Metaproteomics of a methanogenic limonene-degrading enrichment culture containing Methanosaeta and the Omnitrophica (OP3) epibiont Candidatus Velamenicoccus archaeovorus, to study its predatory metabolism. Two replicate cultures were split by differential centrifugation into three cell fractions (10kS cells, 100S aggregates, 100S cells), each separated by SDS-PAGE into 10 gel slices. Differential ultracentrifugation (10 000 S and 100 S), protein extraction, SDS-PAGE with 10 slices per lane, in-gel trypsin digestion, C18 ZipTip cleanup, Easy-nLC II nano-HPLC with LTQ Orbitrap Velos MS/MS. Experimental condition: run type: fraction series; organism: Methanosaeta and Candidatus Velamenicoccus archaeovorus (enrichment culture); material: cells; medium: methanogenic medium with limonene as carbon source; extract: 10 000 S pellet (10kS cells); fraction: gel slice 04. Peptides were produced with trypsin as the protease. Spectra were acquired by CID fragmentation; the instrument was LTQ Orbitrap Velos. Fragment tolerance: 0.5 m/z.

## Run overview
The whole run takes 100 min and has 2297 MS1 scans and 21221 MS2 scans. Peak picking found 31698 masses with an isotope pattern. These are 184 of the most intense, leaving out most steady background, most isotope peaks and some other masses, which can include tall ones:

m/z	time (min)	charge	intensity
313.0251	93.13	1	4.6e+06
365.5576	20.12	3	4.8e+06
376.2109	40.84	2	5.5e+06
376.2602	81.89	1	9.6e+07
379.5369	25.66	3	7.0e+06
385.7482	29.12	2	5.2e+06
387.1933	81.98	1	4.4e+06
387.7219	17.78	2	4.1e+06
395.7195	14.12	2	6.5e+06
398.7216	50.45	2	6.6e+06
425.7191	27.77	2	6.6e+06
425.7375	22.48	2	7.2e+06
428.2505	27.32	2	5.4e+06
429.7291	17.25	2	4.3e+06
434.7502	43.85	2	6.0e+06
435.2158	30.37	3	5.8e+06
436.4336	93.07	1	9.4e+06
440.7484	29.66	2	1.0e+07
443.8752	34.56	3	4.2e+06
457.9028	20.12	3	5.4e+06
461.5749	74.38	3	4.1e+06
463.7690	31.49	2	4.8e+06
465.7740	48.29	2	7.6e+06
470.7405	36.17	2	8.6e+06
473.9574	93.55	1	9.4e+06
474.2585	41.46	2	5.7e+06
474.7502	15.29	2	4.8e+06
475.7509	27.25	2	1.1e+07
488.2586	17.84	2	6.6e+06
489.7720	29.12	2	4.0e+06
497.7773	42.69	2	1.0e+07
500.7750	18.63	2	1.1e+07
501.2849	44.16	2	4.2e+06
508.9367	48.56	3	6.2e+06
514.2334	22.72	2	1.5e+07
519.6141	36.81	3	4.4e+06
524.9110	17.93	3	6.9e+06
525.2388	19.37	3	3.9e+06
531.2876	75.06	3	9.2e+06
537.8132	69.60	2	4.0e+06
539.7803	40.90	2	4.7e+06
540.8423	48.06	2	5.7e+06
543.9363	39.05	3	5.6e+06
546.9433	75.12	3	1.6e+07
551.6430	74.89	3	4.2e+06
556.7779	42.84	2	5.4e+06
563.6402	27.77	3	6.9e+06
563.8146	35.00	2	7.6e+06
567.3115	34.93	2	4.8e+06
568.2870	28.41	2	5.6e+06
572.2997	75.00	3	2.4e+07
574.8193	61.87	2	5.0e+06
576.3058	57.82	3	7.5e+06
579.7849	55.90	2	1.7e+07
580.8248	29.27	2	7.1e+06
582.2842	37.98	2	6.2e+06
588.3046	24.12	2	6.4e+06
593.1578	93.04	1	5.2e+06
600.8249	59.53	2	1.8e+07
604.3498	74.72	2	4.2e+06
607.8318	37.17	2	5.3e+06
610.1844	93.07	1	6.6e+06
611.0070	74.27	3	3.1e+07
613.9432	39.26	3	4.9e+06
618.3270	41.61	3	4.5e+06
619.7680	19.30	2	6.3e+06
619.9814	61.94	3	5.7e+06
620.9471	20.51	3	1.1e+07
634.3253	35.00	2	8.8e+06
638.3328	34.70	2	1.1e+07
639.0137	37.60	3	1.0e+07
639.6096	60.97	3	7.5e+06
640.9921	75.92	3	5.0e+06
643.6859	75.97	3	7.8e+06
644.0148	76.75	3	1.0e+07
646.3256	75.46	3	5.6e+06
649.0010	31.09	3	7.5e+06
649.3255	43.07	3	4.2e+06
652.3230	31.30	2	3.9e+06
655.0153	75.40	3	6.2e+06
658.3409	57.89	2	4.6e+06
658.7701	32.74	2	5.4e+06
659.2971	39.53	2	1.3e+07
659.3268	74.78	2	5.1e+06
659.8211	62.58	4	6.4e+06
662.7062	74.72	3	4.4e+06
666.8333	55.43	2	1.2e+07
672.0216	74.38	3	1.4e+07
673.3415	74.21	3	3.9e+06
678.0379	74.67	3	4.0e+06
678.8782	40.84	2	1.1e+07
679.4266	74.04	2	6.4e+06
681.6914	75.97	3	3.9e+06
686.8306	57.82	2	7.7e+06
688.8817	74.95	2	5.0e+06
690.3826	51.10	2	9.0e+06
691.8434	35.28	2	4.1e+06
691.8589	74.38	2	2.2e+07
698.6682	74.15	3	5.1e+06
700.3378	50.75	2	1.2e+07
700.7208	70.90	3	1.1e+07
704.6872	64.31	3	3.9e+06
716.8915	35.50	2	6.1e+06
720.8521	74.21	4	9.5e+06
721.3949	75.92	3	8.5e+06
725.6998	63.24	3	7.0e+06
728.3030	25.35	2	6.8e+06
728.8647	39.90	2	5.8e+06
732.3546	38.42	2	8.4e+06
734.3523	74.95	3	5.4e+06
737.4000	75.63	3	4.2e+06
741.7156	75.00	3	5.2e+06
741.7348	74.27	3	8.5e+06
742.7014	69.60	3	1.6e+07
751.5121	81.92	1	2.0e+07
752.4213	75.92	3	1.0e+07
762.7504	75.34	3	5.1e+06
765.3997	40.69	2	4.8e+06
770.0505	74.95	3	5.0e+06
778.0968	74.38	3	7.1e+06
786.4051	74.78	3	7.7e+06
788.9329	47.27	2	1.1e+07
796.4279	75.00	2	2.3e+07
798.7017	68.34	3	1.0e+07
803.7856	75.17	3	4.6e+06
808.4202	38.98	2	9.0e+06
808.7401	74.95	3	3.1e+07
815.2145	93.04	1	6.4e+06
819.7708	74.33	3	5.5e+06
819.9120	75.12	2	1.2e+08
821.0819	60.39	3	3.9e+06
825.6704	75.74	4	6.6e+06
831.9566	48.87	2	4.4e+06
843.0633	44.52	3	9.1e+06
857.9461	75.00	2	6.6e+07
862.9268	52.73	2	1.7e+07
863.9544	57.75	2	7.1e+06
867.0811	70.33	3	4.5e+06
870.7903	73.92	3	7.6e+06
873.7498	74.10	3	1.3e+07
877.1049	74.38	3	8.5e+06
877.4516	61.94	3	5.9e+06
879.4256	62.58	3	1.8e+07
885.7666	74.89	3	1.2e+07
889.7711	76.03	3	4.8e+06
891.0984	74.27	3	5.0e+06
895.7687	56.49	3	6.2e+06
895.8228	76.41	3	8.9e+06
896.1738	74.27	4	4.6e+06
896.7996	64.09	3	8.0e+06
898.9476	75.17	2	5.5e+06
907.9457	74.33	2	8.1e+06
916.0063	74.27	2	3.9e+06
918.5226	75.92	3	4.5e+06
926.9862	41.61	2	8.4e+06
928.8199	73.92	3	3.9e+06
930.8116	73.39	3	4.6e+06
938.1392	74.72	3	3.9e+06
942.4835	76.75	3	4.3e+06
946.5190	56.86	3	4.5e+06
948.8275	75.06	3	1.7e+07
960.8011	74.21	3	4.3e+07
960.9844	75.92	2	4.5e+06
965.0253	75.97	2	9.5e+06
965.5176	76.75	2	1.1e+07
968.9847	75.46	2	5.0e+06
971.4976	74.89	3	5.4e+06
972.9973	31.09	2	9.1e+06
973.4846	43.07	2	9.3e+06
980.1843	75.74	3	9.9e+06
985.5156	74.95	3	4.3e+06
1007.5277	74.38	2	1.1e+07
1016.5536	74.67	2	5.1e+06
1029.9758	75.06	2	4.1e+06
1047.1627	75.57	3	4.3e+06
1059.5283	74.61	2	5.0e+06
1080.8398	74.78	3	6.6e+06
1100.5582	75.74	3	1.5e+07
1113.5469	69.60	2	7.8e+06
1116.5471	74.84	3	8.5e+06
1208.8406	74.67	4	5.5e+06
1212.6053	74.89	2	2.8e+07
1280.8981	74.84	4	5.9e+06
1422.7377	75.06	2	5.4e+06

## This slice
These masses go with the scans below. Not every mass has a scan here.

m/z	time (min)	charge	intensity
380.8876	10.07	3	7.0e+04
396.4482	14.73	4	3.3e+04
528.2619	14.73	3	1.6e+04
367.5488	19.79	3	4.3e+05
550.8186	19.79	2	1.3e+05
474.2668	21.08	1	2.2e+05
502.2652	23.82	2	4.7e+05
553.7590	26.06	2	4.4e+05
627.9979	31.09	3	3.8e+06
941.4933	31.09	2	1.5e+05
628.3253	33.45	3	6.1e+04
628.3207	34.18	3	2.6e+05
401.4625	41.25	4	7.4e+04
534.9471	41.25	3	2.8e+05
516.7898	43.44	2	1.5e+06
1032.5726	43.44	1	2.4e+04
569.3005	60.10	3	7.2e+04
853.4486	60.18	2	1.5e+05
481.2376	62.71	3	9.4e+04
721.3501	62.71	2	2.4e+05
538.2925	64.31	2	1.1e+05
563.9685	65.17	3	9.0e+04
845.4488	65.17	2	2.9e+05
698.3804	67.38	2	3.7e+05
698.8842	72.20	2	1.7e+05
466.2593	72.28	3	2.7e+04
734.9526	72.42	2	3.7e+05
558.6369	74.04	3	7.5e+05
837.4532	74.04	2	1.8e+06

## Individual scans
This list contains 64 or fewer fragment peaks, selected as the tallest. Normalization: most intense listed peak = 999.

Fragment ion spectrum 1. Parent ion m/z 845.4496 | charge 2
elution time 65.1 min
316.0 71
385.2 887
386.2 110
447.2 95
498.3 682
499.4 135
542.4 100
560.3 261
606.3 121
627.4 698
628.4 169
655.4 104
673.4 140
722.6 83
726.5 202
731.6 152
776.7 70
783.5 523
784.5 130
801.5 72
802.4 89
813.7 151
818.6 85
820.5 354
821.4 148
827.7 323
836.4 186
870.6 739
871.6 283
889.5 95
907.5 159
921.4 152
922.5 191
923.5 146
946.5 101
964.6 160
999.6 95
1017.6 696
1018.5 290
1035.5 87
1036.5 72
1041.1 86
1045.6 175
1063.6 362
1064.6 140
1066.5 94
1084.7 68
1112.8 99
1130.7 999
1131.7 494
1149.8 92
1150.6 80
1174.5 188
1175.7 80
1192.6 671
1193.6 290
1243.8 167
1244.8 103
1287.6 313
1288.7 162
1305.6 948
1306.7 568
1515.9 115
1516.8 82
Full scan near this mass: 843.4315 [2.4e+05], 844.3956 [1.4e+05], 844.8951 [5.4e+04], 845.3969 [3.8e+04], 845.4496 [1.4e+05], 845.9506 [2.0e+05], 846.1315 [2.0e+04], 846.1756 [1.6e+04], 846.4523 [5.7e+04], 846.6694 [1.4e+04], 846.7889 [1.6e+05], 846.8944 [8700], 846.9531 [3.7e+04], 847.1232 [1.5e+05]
What it could be:
#1 LDSMILM(+15.99)SGVELPIR (confidence 99%)
Annotation:
316.0	b3
385.2	y3
386.2	y3+i
447.2	b4
498.3	y4
499.4	y4+i
542.4	b5-H2O
560.3	b5
627.4	y5
628.4	y5+i
655.4	b6-H2O
673.4	b6
722.6	y13-H2O^2
726.5	y6
731.6	y13^2
783.5	y7
784.5	y7+i
802.4	b7-H2O
820.5	b7
821.4	b7+i
836.4	parent-H2O^2
870.6	y8
871.6	y8+i
889.5	b8-H2O
907.5	b8
946.5	b9-H2O
964.6	b9
1017.6	y9
1018.5	y9+i
1035.5	a10
1045.6	b10-H2O
1063.6	b10
1064.6	b10+i
1130.7	y10
1131.7	y10+i
1174.5	b11-H2O
1175.7	b11-H2O+i
1192.6	b11
1193.6	b11+i
1243.8	y11
1244.8	y11+i
1287.6	b12-H2O
1288.7	b12-H2O+i
1305.6	b12
1306.7	b12+i
1515.9	b14
1516.8	b14+i

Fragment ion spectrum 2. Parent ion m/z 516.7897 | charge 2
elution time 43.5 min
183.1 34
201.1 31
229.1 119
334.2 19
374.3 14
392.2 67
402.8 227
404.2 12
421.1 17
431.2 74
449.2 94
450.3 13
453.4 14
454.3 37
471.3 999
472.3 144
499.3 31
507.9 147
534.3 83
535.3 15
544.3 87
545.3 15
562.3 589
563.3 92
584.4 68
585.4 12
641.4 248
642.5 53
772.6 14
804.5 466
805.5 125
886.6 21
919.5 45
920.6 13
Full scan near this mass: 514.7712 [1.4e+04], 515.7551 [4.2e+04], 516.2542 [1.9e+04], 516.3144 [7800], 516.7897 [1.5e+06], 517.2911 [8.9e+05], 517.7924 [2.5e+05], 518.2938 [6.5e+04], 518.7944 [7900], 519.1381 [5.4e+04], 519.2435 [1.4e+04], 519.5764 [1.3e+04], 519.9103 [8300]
What it could be:
#1 LDYGIPLNK (confidence 99%)
Annotation:
201.1	a2
229.1	b2
392.2	b3
402.8	y7^2
431.2	b4-H2O
449.2	b4
450.3	b4+i
454.3	y4-NH3
471.3	y4
472.3	y4+i
507.9	parent-H2O^2
534.3	a5
544.3	b5-H2O
562.3	b5
563.3	b5+i
584.4	y5
585.4	y5+i
641.4	y6
642.5	y6+i
804.5	y7
805.5	y7+i
886.6	b8
919.5	y8
920.6	y8+i

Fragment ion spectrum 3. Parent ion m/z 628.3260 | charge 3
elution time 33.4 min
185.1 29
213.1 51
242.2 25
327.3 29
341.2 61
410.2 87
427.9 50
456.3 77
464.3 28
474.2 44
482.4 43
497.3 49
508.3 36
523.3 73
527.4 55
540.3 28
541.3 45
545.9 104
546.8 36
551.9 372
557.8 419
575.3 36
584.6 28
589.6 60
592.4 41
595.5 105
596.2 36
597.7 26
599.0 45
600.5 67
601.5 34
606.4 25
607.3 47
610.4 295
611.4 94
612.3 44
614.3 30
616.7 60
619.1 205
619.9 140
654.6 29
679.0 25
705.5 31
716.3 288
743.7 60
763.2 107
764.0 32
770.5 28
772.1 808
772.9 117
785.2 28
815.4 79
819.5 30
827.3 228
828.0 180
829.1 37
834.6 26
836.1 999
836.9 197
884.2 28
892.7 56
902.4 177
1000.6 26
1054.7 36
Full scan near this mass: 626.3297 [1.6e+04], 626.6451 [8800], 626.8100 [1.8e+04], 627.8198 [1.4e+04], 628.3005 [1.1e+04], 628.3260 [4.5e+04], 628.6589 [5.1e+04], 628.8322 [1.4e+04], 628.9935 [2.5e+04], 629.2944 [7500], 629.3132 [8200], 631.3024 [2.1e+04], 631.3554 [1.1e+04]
What it could be:
#1 VLQGERPLAN(+0.98)DNTELGR (confidence 85%)
#2 VLQGERPLANDN(+0.98)TELGR (confidence 10%)
Annotation, taking the likeliest candidate:
185.1	a2
213.1	b2
341.2	b3
456.3	y4-H2O
474.2	y4
527.4	b5
540.3	b10^2
551.9	y10^2 or y15-H2O^3
557.8	y15^3
575.3	y5
595.5	y16^3
679.0	y12^2
705.5	b13^2
772.1	y14^2
827.3	y15-H2O^2 or y15-NH3^2
836.1	y15^2
892.7	y16^2
902.4	y8-NH3

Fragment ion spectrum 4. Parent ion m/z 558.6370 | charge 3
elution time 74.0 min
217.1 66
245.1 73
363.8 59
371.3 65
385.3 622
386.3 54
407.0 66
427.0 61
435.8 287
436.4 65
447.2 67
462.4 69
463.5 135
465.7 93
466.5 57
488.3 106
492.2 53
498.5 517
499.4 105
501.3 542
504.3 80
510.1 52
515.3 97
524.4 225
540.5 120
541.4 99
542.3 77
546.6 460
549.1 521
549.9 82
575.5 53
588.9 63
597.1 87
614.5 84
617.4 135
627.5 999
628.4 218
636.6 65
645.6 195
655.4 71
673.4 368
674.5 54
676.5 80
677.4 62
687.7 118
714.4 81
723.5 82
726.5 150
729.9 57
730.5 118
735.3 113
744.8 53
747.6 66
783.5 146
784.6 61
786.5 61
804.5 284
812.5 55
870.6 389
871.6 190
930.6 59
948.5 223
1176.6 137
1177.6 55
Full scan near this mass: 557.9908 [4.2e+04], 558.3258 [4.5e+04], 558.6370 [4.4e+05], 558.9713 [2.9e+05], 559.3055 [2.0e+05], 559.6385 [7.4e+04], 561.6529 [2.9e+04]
Relative to scan 1, the neutral mass is about 16.00 Da lighter. Shared peaks include scan 1's b4, b6, y3, y4, y5, y6, y7 and y8. Shifted by that mass, divided by the ion's charge: scan 1's b7 to 804.5, b9 to 948.5, b11 to 1176.6, y13^2 to 723.5.
What it could be:
#1 LDSMILMSGVELPIR (confidence 99%)
Annotation:
363.8	y6^2
385.3	y3
386.3	y3+i
435.8	y8^2
447.2	b4
498.5	y4
499.4	y4+i
501.3	y9^2
515.3	b10-H2O^2
524.4	b10^2
549.1	y10-H2O^2
588.9	b11^2
614.5	y11^2
627.5	y5
628.4	y5+i
645.6	b12^2
655.4	b6-H2O
673.4	b6
674.5	b6+i
714.4	y13-H2O^2
723.5	y13^2
726.5	y6
783.5	y7
784.6	y7+i
786.5	b7-H2O
804.5	b7
870.6	y8
871.6	y8+i
930.6	b9-H2O
948.5	b9
1176.6	b11
1177.6	b11+i

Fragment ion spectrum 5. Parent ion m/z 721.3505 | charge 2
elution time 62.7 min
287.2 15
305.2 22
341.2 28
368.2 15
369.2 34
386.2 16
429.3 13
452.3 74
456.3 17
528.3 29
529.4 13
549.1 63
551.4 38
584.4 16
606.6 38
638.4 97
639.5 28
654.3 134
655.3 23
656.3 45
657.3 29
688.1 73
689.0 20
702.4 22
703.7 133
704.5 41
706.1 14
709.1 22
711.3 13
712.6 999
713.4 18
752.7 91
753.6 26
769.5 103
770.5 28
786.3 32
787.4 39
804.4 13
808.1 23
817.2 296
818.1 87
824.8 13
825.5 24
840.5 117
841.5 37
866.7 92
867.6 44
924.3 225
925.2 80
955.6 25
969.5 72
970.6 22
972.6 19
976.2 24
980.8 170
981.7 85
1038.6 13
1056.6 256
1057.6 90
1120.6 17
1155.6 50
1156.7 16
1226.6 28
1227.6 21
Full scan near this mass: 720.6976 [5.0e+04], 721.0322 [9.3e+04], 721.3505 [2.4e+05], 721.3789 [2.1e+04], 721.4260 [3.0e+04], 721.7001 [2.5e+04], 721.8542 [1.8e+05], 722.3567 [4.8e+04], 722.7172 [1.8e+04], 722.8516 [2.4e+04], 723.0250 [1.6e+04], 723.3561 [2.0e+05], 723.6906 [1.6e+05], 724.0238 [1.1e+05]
What it could be:
#1 QSAVSEAMSVFTGK (confidence 99%)
Annotation:
305.2	y3
368.2	b4-H2O
369.2	b4-NH3
386.2	b4
452.3	y4
456.3	b5-NH3
551.4	y5
638.4	y6
639.5	y6+i
656.3	b7-NH3
712.6	parent-H2O^2
769.5	y7
770.5	y7+i
786.3	b8-H2O
787.4	b8-NH3
804.4	b8
840.5	y8
841.5	y8+i
969.5	y9
970.6	y9+i
1038.6	y10-H2O
1056.6	y10
1057.6	y10+i
1120.6	b11-NH3
1155.6	y11
1156.7	y11+i
1226.6	y12
1227.6	y12+i

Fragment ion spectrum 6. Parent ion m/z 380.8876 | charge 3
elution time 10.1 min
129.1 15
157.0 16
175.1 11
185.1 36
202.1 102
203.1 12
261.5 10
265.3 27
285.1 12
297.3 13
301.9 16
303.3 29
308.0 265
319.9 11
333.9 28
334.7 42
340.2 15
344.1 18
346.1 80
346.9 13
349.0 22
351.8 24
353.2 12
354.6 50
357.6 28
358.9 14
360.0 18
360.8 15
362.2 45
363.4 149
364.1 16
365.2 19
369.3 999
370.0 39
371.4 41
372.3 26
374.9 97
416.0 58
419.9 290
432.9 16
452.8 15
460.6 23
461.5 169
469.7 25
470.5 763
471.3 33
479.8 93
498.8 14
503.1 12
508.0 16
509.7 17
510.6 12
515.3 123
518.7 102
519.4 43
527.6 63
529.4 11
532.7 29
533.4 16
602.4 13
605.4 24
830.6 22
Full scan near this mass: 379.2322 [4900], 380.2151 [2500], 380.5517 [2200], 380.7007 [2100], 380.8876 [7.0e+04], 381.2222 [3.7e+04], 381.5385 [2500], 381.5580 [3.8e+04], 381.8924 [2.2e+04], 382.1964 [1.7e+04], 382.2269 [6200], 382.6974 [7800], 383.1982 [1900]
What it could be:
#1 SNTTAHILKR (confidence 99%)
Annotation:
185.1	b2-NH3
202.1	b2
265.3	y4^2
308.0	y8-H2O^3
333.9	y5^2
363.4	b7^2
369.3	y6^2
374.9	parent-H2O^3
419.9	y7^2 or b8^2
461.5	y8-H2O^2
470.5	y8^2
518.7	y9-H2O^2 or y9-NH3^2
527.6	y9^2

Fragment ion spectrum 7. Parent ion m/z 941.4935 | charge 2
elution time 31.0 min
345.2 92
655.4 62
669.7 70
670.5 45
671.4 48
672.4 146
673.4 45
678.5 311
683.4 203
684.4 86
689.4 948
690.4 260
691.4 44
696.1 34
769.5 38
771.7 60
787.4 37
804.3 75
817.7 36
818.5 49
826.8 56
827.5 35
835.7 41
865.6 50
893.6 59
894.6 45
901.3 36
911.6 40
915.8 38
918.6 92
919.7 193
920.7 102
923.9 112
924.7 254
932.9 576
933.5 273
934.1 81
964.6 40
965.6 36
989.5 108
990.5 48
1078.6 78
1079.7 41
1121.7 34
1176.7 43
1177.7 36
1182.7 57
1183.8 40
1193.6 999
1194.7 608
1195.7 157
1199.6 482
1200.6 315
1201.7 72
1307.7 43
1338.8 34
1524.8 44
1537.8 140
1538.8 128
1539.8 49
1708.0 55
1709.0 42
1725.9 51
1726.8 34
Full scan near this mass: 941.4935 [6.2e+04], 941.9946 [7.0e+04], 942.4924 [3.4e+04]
What it could be:
#1 VLQGERPLANDNTELGR (confidence 99%)
Annotation:
345.2	y3
655.4	a6
671.4	y6-H2O
672.4	y6-NH3
673.4	y6-NH3+i
678.5	y12^2
683.4	b6
684.4	b6+i
689.4	y6
690.4	y6+i
787.4	y7-NH3
804.3	y7
835.7	y15^2
865.6	a8
893.6	b8
918.6	y8
932.9	parent-H2O^2
964.6	b9
989.5	y9
990.5	y9+i
1078.6	b10
1079.7	b10+i
1176.7	b11-NH3
1177.7	b11-NH3+i
1193.6	b11
1194.7	b11+i
1199.6	y11
1200.6	y11+i
1307.7	b12
1338.8	y12-NH3
1524.8	y14-NH3
1537.8	b14
1538.8	b14+i
1708.0	b16
1709.0	b16+i

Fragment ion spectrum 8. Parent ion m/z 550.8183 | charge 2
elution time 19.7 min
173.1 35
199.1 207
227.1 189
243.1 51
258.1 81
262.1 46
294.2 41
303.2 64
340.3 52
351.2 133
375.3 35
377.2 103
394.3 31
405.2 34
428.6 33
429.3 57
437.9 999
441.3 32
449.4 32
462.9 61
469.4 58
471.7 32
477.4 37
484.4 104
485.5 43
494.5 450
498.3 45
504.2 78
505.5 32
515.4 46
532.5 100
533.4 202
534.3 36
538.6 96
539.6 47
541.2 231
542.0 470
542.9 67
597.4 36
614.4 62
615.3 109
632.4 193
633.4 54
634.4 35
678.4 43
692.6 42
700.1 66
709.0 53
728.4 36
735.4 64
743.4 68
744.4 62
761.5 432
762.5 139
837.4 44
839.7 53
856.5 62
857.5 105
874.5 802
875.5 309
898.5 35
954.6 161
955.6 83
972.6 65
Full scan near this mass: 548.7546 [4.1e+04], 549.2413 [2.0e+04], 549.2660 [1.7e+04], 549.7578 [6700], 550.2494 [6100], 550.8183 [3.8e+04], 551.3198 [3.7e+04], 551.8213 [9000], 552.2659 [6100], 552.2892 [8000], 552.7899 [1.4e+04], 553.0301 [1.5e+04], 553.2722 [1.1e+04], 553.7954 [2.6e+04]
What it could be:
#1 LLLEQNKDK (confidence 99%)
Annotation:
199.1	a2
227.1	b2
262.1	y2
340.3	b3
437.9	y7^2
469.4	b4
494.5	y8^2
542.0	parent-H2O^2
597.4	b5
614.4	y5-H2O
615.3	y5-NH3
632.4	y5
633.4	y5+i
743.4	y6-H2O
761.5	y6
762.5	y6+i
839.7	b7
856.5	y7-H2O
857.5	y7-NH3
874.5	y7
875.5	y7+i
954.6	b8
955.6	b8+i

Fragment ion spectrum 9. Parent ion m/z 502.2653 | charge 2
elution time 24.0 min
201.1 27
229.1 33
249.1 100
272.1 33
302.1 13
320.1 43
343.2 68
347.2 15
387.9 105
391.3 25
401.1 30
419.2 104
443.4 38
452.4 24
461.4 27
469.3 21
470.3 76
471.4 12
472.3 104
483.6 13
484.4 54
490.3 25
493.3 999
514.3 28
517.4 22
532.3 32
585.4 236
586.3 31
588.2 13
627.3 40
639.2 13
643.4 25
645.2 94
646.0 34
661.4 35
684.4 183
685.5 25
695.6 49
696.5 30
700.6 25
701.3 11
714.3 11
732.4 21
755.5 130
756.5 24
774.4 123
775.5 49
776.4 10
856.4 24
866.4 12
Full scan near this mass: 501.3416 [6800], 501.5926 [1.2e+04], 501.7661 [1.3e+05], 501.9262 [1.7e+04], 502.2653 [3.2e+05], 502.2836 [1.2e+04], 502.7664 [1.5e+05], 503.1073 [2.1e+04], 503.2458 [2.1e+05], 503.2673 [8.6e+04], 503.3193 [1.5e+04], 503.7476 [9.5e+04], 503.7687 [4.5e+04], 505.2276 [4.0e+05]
What it could be:
#1 M(+15.99)TAVLEAPR (confidence 99%)
Annotation:
249.1	b2
272.1	y2
302.1	b3-H2O
320.1	b3
343.2	y3
391.3	a4
401.1	b4-H2O
419.2	b4
472.3	y4
493.3	parent-H2O^2
514.3	b5-H2O
532.3	b5
585.4	y5
586.3	y5+i
643.4	b6-H2O
661.4	b6
684.4	y6
685.5	y6+i
714.3	b7-H2O
732.4	b7
755.5	y7
756.5	y7+i
856.4	y8

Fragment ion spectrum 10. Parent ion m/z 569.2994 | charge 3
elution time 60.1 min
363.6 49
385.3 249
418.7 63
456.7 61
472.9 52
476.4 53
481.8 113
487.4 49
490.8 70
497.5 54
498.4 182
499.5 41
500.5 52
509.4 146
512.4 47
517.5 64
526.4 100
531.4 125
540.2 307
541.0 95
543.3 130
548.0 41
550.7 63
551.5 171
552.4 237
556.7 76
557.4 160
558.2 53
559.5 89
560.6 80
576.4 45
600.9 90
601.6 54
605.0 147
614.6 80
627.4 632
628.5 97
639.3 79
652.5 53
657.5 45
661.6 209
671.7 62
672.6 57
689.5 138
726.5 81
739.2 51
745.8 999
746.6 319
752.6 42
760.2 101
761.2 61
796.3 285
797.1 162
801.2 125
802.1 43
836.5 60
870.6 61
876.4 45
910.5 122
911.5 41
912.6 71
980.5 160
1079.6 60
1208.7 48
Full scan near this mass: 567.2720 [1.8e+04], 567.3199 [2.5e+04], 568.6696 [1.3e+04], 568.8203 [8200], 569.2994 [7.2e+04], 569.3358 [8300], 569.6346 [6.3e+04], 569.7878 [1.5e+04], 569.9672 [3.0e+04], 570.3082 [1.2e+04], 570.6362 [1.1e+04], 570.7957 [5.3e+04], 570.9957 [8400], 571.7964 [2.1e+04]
Compared with scan 1, the neutral mass is about 15.99 Da heavier. Recurring here: scan 1's y3, y4, y5, y6 and y8. Shifted by that mass: that scan's b5 to 576.4, b6 to 689.5, b7 to 836.5, b9 to 980.5, b10 to 1079.6.
What it could be:
#1 LDSM(+15.99)ILM(+15.99)SGVELPIR (confidence 99%)
Annotation:
385.3	y3
418.7	b7^2
481.8	b9-H2O^2
490.8	b9^2
498.4	y4
499.5	y4+i
509.4	y9^2
531.4	b10-H2O^2
540.2	b10^2
576.4	b5
605.0	b11^2
627.4	y5
628.5	y5+i
652.5	b12-H2O^2
661.6	b12^2
689.5	b6
726.5	y6
836.5	b7
870.6	y8
980.5	b9
1079.6	b10
1208.7	b11

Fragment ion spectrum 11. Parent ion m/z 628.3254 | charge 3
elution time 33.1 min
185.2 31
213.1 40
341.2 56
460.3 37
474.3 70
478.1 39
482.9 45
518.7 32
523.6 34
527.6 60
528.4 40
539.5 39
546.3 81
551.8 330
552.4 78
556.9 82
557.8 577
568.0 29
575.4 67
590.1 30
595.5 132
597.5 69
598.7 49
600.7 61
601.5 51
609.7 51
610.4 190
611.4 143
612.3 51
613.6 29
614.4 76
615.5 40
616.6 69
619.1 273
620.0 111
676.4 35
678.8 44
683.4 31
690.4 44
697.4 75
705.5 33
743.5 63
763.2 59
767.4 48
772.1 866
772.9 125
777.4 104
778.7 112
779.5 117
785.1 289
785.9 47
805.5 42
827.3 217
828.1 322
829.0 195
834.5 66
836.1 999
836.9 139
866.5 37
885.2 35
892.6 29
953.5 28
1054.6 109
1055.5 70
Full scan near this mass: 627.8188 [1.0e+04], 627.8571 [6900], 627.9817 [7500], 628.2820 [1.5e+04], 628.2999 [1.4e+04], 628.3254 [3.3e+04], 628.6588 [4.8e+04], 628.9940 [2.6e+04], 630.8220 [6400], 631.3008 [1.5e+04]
The same precursor as scan 3 and at about the same time. A modification may sit on another residue here, which would move the fragments between the two sites. Recurring here: that scan's y4, y5, y12^2, y14^2, y15^2, y15^3, y16^2 and y16^3.
What it could be:
#1 VLQGERPLANDN(+0.98)TELGR (confidence 98%)
Annotation:
185.2	a2
213.1	b2
341.2	b3
460.3	y8^2
474.3	y4
482.9	b9^2
552.4	y10^2
557.8	y15^3
575.4	y5
595.5	y16^3
597.5	b11^2
678.8	y12^2
683.4	b6
690.4	y6
705.5	b13^2
743.5	y13^2
772.1	y14^2
805.5	y7
827.3	y15-H2O^2 or y15-NH3^2
836.1	y15^2
892.6	y16^2

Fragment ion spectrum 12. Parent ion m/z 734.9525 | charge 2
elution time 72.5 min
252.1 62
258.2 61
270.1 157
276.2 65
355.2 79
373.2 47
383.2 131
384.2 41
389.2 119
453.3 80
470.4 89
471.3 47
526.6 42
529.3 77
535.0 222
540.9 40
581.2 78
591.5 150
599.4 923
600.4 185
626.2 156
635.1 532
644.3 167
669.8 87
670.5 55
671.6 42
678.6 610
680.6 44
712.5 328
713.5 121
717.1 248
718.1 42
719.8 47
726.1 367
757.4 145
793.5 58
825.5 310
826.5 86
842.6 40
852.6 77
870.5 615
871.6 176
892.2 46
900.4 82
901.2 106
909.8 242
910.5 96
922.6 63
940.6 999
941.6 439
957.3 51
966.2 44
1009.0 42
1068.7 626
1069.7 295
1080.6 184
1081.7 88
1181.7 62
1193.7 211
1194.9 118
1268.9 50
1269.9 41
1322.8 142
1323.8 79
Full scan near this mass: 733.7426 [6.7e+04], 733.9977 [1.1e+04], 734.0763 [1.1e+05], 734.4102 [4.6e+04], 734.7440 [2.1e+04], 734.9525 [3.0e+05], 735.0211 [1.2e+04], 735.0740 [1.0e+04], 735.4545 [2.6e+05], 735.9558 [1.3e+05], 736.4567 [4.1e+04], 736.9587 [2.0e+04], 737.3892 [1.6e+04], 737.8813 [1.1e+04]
What it could be:
#1 ISSIKDLLPLLEK (confidence 99%)
Annotation:
258.2	y2-H2O
270.1	b3-H2O
276.2	y2
373.2	a4
383.2	b4-H2O
389.2	y3
529.3	b5
535.0	y9^2
591.5	y10^2
599.4	y5
600.4	y5+i
635.1	y11^2
644.3	b6
678.6	y12^2
712.5	y6
713.5	y6+i
726.1	parent-H2O^2
757.4	b7
825.5	y7
826.5	y7+i
842.6	a8
852.6	b8-H2O
870.5	b8
871.6	b8+i
922.6	y8-H2O
940.6	y8
941.6	y8+i
1068.7	y9
1069.7	y9+i
1080.6	b10
1081.7	b10+i
1181.7	y10
1193.7	b11
1194.9	b11+i
1268.9	y11
1269.9	y11+i
1322.8	b12
1323.8	b12+i

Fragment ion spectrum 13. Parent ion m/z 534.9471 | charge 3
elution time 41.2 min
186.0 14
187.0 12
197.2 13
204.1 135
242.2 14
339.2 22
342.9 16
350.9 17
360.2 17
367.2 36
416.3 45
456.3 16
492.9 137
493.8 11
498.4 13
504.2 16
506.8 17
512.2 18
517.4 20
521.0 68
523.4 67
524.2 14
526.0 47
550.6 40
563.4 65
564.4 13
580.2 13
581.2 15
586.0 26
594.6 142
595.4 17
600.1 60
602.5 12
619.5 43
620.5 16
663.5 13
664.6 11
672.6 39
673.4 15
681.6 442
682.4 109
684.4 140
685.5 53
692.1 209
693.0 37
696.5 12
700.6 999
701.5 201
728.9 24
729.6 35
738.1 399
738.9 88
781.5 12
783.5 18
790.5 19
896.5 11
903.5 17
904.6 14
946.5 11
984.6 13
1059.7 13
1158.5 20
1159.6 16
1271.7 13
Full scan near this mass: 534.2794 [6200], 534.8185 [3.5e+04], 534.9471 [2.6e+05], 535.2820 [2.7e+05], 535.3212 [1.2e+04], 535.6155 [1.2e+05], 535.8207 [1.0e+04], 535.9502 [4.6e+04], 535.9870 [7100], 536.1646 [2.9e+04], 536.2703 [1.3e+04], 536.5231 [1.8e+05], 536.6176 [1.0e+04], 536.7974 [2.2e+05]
What it could be:
#1 KIYVDGNLHFPDGK (confidence 99%)
Annotation:
204.1	y2
416.3	y4
492.9	y9^2
521.0	b9^2
550.6	y10^2
563.4	y5
564.4	y5+i
594.6	b10^2
600.1	y11^2
619.5	b5
620.5	b5+i
672.6	y12-H2O^2
681.6	y12^2
700.6	b12^2 or y6
738.1	y13^2

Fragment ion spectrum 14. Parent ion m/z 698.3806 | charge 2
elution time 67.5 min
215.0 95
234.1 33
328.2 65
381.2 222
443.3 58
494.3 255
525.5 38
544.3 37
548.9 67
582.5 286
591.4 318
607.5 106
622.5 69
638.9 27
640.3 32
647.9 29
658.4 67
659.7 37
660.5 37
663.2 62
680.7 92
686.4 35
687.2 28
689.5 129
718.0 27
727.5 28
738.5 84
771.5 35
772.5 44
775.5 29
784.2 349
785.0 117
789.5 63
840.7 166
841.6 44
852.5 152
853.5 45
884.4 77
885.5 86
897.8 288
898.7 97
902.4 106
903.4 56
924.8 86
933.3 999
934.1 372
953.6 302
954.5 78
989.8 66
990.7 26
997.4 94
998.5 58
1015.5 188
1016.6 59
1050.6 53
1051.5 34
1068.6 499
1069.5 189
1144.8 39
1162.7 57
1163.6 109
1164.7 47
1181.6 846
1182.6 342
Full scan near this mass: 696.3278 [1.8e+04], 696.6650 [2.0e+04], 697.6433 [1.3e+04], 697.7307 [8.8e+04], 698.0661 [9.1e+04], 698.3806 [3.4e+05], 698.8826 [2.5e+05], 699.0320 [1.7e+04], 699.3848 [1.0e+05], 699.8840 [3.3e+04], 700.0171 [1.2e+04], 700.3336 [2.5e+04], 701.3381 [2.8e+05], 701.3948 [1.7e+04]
What it could be:
#1 TLLDTNMIIFSK (confidence 99%)
Annotation:
215.0	b2
234.1	y2
328.2	b3
381.2	y3
443.3	b4
494.3	y4
544.3	b5
582.5	y10-H2O^2
591.4	y10^2
607.5	y5
640.3	b6-H2O
647.9	y11^2
658.4	b6
689.5	parent-H2O^2
738.5	y6
771.5	b7-H2O
772.5	b7-NH3
789.5	b7
852.5	y7
853.5	y7+i
884.4	b8-H2O
885.5	b8-NH3
902.4	b8
903.4	b8+i
953.6	y8
954.5	y8+i
997.4	b9-H2O
1015.5	b9
1016.6	b9+i
1050.6	y9-H2O
1068.6	y9
1069.5	y9+i
1162.7	b10
1163.6	y10-H2O
1181.6	y10
1182.6	y10+i

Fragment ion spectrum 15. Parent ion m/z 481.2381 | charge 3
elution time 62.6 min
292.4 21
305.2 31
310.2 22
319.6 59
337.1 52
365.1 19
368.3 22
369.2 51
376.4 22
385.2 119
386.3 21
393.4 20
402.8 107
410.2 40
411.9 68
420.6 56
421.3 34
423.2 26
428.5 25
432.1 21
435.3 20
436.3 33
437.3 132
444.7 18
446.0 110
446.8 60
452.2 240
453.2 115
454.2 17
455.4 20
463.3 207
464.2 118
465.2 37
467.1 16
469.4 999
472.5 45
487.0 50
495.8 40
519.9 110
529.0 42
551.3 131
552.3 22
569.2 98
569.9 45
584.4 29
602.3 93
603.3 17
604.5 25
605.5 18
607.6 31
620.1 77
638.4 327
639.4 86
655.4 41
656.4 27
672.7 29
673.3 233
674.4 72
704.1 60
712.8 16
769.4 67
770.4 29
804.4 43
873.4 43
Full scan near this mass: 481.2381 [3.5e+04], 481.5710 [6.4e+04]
The same neutral mass as scan 5, at another charge and at about the same time. The peaks in common include scan 5's b8, y3, y4, y5, y6 and y7.
What it could be:
#1 QSAVSEAMSVFTGK (confidence 99%)
Annotation:
305.2	y3
385.2	y7^2
402.8	b8^2
437.3	b9-H2O^2
446.0	b9^2
452.2	y4
519.9	y10-H2O^2
551.3	y5
552.3	y5+i
569.2	b11^2 or y11-H2O^2
602.3	b6
603.3	b6+i
638.4	y6
639.4	y6+i
673.3	b7
674.4	b7+i
769.4	y7
770.4	y7+i
804.4	b8
873.4	b9-H2O

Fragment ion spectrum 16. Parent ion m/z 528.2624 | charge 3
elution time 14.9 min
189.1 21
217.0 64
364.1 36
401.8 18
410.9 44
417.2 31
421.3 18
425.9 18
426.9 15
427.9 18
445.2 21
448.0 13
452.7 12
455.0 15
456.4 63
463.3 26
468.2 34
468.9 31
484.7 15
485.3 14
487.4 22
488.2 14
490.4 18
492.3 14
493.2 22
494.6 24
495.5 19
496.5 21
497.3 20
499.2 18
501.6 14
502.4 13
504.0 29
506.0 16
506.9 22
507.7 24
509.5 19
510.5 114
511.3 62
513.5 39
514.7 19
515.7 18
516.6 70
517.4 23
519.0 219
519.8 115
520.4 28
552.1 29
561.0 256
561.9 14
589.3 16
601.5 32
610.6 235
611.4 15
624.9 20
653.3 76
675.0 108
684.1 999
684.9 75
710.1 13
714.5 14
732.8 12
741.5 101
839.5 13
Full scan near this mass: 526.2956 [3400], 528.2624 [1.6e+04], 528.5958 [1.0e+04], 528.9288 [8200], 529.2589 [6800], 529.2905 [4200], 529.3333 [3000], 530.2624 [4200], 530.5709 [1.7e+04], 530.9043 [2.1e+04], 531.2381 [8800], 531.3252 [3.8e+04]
What it could be:
#1 TDFVNADSTDKNKK (confidence 99%)
Annotation:
189.1	a2
217.0	b2
364.1	b3
410.9	y7^2
445.2	b4-H2O
463.3	b4
504.0	y9^2
561.0	y10^2
610.6	y11^2
675.0	y12-H2O^2
684.1	y12^2
741.5	y13^2

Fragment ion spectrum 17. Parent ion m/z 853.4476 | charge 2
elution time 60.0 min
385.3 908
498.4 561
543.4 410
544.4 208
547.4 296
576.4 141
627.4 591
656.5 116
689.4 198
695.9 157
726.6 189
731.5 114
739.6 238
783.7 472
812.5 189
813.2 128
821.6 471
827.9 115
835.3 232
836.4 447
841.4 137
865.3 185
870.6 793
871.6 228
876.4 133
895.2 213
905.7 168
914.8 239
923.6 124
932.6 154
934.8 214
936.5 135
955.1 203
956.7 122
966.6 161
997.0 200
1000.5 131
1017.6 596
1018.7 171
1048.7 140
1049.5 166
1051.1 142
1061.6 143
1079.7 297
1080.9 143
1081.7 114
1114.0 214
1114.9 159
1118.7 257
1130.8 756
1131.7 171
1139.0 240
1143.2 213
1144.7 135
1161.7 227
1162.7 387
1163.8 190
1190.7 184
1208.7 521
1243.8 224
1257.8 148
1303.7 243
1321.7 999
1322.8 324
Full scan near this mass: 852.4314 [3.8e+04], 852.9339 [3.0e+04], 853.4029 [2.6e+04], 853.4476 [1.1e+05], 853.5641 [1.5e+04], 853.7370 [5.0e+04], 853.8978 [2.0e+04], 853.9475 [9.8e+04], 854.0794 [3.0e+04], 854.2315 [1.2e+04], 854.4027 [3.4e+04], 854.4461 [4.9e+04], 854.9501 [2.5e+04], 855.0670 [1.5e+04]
Same neutral mass as scan 10, at another charge and at about the same time. The peaks in common include that scan's b7, b10, b11, y3, y4, y5, y6 and y8.
What it could be:
#1 LDSM(+15.99)ILM(+15.99)SGVELPIR (confidence 99%)
Annotation:
385.3	y3
498.4	y4
576.4	b5
627.4	y5
689.4	b6
726.6	y6
739.6	y13^2
783.7	y7
836.4	b7
870.6	y8
871.6	y8+i
923.6	b8
1017.6	y9
1018.7	y9+i
1061.6	b10-H2O
1079.7	b10
1130.8	y10
1131.7	y10+i
1190.7	b11-H2O
1208.7	b11
1243.8	y11
1303.7	b12-H2O
1321.7	b12
1322.8	b12+i

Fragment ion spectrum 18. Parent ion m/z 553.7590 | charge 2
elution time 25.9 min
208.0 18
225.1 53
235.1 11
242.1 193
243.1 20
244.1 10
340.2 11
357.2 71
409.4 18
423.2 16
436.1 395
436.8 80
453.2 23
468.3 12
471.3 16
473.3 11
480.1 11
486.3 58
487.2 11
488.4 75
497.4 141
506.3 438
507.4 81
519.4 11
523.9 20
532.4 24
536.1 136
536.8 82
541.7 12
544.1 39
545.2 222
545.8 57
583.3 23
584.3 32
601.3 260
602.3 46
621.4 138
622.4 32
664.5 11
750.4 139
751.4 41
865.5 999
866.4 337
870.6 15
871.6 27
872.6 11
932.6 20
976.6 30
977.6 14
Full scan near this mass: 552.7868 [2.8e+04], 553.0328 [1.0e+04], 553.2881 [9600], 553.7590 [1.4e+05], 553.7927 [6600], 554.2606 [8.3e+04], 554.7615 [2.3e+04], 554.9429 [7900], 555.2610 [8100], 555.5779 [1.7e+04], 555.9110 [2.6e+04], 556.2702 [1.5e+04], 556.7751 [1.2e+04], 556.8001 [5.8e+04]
What it could be:
#1 LQDEDPSFR (confidence 99%)
Annotation:
225.1	b2-NH3
242.1	b2
340.2	b3-NH3
357.2	b3
486.3	b4
487.2	b4+i
497.4	y8^2
506.3	y4
507.4	y4+i
583.3	b5-H2O
584.3	b5-NH3
601.3	b5
602.3	b5+i
621.4	y5
622.4	y5+i
750.4	y6
751.4	y6+i
865.5	y7
866.4	y7+i
932.6	b8

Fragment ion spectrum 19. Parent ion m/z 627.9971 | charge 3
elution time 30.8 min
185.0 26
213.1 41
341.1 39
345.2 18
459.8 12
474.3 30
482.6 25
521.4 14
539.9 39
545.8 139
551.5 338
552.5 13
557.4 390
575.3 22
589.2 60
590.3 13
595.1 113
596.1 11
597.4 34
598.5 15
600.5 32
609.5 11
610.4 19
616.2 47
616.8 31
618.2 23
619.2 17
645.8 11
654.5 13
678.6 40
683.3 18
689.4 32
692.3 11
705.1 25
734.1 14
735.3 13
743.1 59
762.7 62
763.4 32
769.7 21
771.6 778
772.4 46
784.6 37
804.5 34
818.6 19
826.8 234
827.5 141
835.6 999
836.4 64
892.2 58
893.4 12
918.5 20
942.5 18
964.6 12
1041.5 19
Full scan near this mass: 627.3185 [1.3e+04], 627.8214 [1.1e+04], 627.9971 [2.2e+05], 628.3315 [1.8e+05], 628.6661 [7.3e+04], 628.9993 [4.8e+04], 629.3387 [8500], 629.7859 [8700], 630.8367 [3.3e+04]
The same neutral mass as scan 7, in a different charge state and at about the same time. Shared peaks include that scan's y6, y7, y12^2 and y15^2.
What it could be:
#1 VLQGERPLANDNTELGR (confidence 99%)
Annotation:
185.0	a2
213.1	b2
341.1	b3
474.3	y4
539.9	b10^2
551.5	y10^2 or y15-H2O^3
557.4	y15^3
575.3	y5
595.1	y16^3
597.4	b11^2
600.5	y11^2
678.6	y12^2
689.4	y6
705.1	b13^2
743.1	y13^2
763.4	b7-NH3
769.7	b14^2
771.6	y14^2
804.5	y7
826.8	y15-H2O^2 or y15-NH3^2
835.6	y15^2
892.2	y16^2

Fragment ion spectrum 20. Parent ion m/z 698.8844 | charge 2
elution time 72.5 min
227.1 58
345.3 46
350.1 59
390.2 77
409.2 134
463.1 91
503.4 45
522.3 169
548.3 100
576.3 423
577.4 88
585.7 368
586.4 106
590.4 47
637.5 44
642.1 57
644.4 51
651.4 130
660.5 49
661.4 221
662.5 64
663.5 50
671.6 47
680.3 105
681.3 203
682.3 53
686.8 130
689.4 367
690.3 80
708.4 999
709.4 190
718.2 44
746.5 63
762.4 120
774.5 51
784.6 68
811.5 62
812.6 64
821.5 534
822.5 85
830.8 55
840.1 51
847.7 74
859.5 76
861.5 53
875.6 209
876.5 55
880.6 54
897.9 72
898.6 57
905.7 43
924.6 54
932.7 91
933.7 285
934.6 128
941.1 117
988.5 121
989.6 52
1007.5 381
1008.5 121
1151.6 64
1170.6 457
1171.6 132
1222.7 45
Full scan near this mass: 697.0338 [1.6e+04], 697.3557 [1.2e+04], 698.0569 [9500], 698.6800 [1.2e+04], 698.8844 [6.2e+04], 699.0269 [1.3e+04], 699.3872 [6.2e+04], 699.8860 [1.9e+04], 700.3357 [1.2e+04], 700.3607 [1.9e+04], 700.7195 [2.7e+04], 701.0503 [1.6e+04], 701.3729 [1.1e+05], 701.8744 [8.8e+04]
What it could be:
#1 ILYWLGEIYAR (confidence 99%)
Annotation:
227.1	b2
390.2	b3
409.2	y3
522.3	y4
548.3	a4
576.3	b4
577.4	b4+i
585.7	y9^2
651.4	y5
661.4	a5
689.4	b5
690.3	b5+i
708.4	y6
709.4	y6+i
746.5	b6
821.5	y7
822.5	y7+i
875.6	b7
876.5	b7+i
988.5	b8
1007.5	y8
1008.5	y8+i
1151.6	b9
1170.6	y9
1171.6	y9+i
1222.7	b10

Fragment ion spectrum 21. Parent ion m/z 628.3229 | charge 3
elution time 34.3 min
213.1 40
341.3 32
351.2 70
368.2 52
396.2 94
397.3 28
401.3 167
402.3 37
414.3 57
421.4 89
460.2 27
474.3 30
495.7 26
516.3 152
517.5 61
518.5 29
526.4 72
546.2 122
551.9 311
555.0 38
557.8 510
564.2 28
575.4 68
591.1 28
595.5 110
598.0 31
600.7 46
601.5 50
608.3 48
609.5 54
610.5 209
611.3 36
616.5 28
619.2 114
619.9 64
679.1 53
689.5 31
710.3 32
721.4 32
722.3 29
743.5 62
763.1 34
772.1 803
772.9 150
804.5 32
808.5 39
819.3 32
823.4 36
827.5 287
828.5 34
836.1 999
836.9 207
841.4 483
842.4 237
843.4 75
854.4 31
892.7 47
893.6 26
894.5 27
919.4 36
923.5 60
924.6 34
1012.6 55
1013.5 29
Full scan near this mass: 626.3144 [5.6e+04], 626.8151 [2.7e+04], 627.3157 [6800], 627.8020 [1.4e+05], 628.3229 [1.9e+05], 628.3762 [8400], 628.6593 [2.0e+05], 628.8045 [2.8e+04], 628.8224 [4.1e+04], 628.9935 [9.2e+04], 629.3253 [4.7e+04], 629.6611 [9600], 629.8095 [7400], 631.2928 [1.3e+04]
The same precursor as scan 11. A modification may sit on another residue here, which would move the fragments between the two sites. Shared peaks include that scan's y4, y5, y8^2, y13^2, y14^2, y15^2, y15^3 and y16^3.
What it could be:
#1 VLQGERPLAN(+0.98)DNTELGR (confidence 98%)
Annotation:
213.1	b2
341.3	b3
460.2	y8^2
474.3	y4
551.9	y10^2 or y15-H2O^3
557.8	y15^3
575.4	y5
595.5	y16^3
689.5	y6
743.5	y13^2
772.1	y14^2
804.5	y7
836.1	y15^2
919.4	y8

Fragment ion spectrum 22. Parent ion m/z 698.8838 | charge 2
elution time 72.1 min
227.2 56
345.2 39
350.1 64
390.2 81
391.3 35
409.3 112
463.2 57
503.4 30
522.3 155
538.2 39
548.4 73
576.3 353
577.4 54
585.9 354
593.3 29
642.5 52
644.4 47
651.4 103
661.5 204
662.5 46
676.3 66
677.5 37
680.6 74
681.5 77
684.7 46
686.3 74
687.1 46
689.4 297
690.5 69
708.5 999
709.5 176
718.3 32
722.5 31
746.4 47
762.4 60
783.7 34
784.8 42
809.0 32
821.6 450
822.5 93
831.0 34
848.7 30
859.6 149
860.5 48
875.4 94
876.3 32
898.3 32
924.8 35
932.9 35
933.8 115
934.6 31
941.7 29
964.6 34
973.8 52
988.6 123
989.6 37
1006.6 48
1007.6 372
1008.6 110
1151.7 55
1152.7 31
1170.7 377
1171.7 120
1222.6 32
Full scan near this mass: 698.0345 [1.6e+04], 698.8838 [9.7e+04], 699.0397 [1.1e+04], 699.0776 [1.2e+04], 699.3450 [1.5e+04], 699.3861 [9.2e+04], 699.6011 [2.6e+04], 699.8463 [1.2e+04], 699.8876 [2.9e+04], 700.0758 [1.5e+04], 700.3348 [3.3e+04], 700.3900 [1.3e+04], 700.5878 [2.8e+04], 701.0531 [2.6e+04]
Same precursor as scan 20 and at about the same time. Shared peaks include that scan's y3, y4, y5, y6, y7, y8, y9 and y9^2.
What it could be:
#1 ILYWLGEIYAR (confidence 99%)
Annotation:
227.2	b2
390.2	b3
409.3	y3
522.3	y4
548.4	a4
576.3	b4
577.4	b4+i
585.9	y9^2
642.5	y10^2
651.4	y5
661.5	a5
689.4	b5
690.5	b5+i
708.5	y6
709.5	y6+i
746.4	b6
821.6	y7
822.5	y7+i
875.4	b7
876.3	b7+i
988.6	b8
1007.6	y8
1008.6	y8+i
1151.7	b9
1170.7	y9
1171.7	y9+i
1222.6	b10

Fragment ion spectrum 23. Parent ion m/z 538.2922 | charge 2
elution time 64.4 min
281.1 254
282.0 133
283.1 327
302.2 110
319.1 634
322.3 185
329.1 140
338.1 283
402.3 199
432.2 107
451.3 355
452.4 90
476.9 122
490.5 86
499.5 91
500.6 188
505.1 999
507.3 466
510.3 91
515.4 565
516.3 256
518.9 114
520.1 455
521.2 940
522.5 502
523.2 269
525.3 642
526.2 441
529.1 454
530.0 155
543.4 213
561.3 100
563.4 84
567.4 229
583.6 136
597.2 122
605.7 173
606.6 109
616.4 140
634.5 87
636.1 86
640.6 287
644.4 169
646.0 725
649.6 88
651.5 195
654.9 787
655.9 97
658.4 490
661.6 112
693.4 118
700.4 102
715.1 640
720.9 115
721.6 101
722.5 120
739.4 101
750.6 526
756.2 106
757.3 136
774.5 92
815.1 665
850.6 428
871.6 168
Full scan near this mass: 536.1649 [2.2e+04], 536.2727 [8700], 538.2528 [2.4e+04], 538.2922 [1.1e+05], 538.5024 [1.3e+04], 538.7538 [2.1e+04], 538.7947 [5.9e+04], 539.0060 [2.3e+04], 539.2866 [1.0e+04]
What it could be:
#1 TVTLGATLNW (confidence 80%)
#2 none of these (confidence 20%)
Annotation:
302.2	b3
319.1	y2
432.2	y3
525.3	b6-H2O
529.1	parent-H2O^2
543.4	b6
644.4	b7
739.4	b8-H2O
757.3	b8 or y7-NH3
774.5	y7
871.6	b9

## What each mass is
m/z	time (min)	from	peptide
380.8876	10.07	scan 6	SNTTAHILKR
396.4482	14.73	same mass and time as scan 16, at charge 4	TDFVNADSTDKNKK
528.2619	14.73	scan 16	TDFVNADSTDKNKK
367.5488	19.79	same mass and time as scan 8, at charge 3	LLLEQNKDK
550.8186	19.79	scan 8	LLLEQNKDK
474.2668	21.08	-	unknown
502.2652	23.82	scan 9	M(+15.99)TAVLEAPR
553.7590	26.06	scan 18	LQDEDPSFR
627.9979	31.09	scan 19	VLQGERPLANDNTELGR
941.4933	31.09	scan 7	VLQGERPLANDNTELGR
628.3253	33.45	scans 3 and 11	VLQGERPLANDN(+0.98)TELGR
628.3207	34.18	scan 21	VLQGERPLAN(+0.98)DNTELGR
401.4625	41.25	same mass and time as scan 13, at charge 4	KIYVDGNLHFPDGK
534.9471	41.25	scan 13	KIYVDGNLHFPDGK
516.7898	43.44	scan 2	LDYGIPLNK
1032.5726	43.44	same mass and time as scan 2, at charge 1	LDYGIPLNK
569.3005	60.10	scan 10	LDSM(+15.99)ILM(+15.99)SGVELPIR
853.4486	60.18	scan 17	LDSM(+15.99)ILM(+15.99)SGVELPIR
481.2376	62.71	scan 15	QSAVSEAMSVFTGK
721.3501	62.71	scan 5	QSAVSEAMSVFTGK
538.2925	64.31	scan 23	TVTLGATLNW (uncertain)
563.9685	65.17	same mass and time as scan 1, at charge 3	LDSMILM(+15.99)SGVELPIR
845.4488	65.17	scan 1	LDSMILM(+15.99)SGVELPIR
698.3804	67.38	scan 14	TLLDTNMIIFSK
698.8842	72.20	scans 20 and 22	ILYWLGEIYAR
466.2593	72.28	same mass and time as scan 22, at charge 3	ILYWLGEIYAR
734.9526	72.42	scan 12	ISSIKDLLPLLEK
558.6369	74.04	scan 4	LDSMILMSGVELPIR
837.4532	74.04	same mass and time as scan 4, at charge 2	LDSMILMSGVELPIR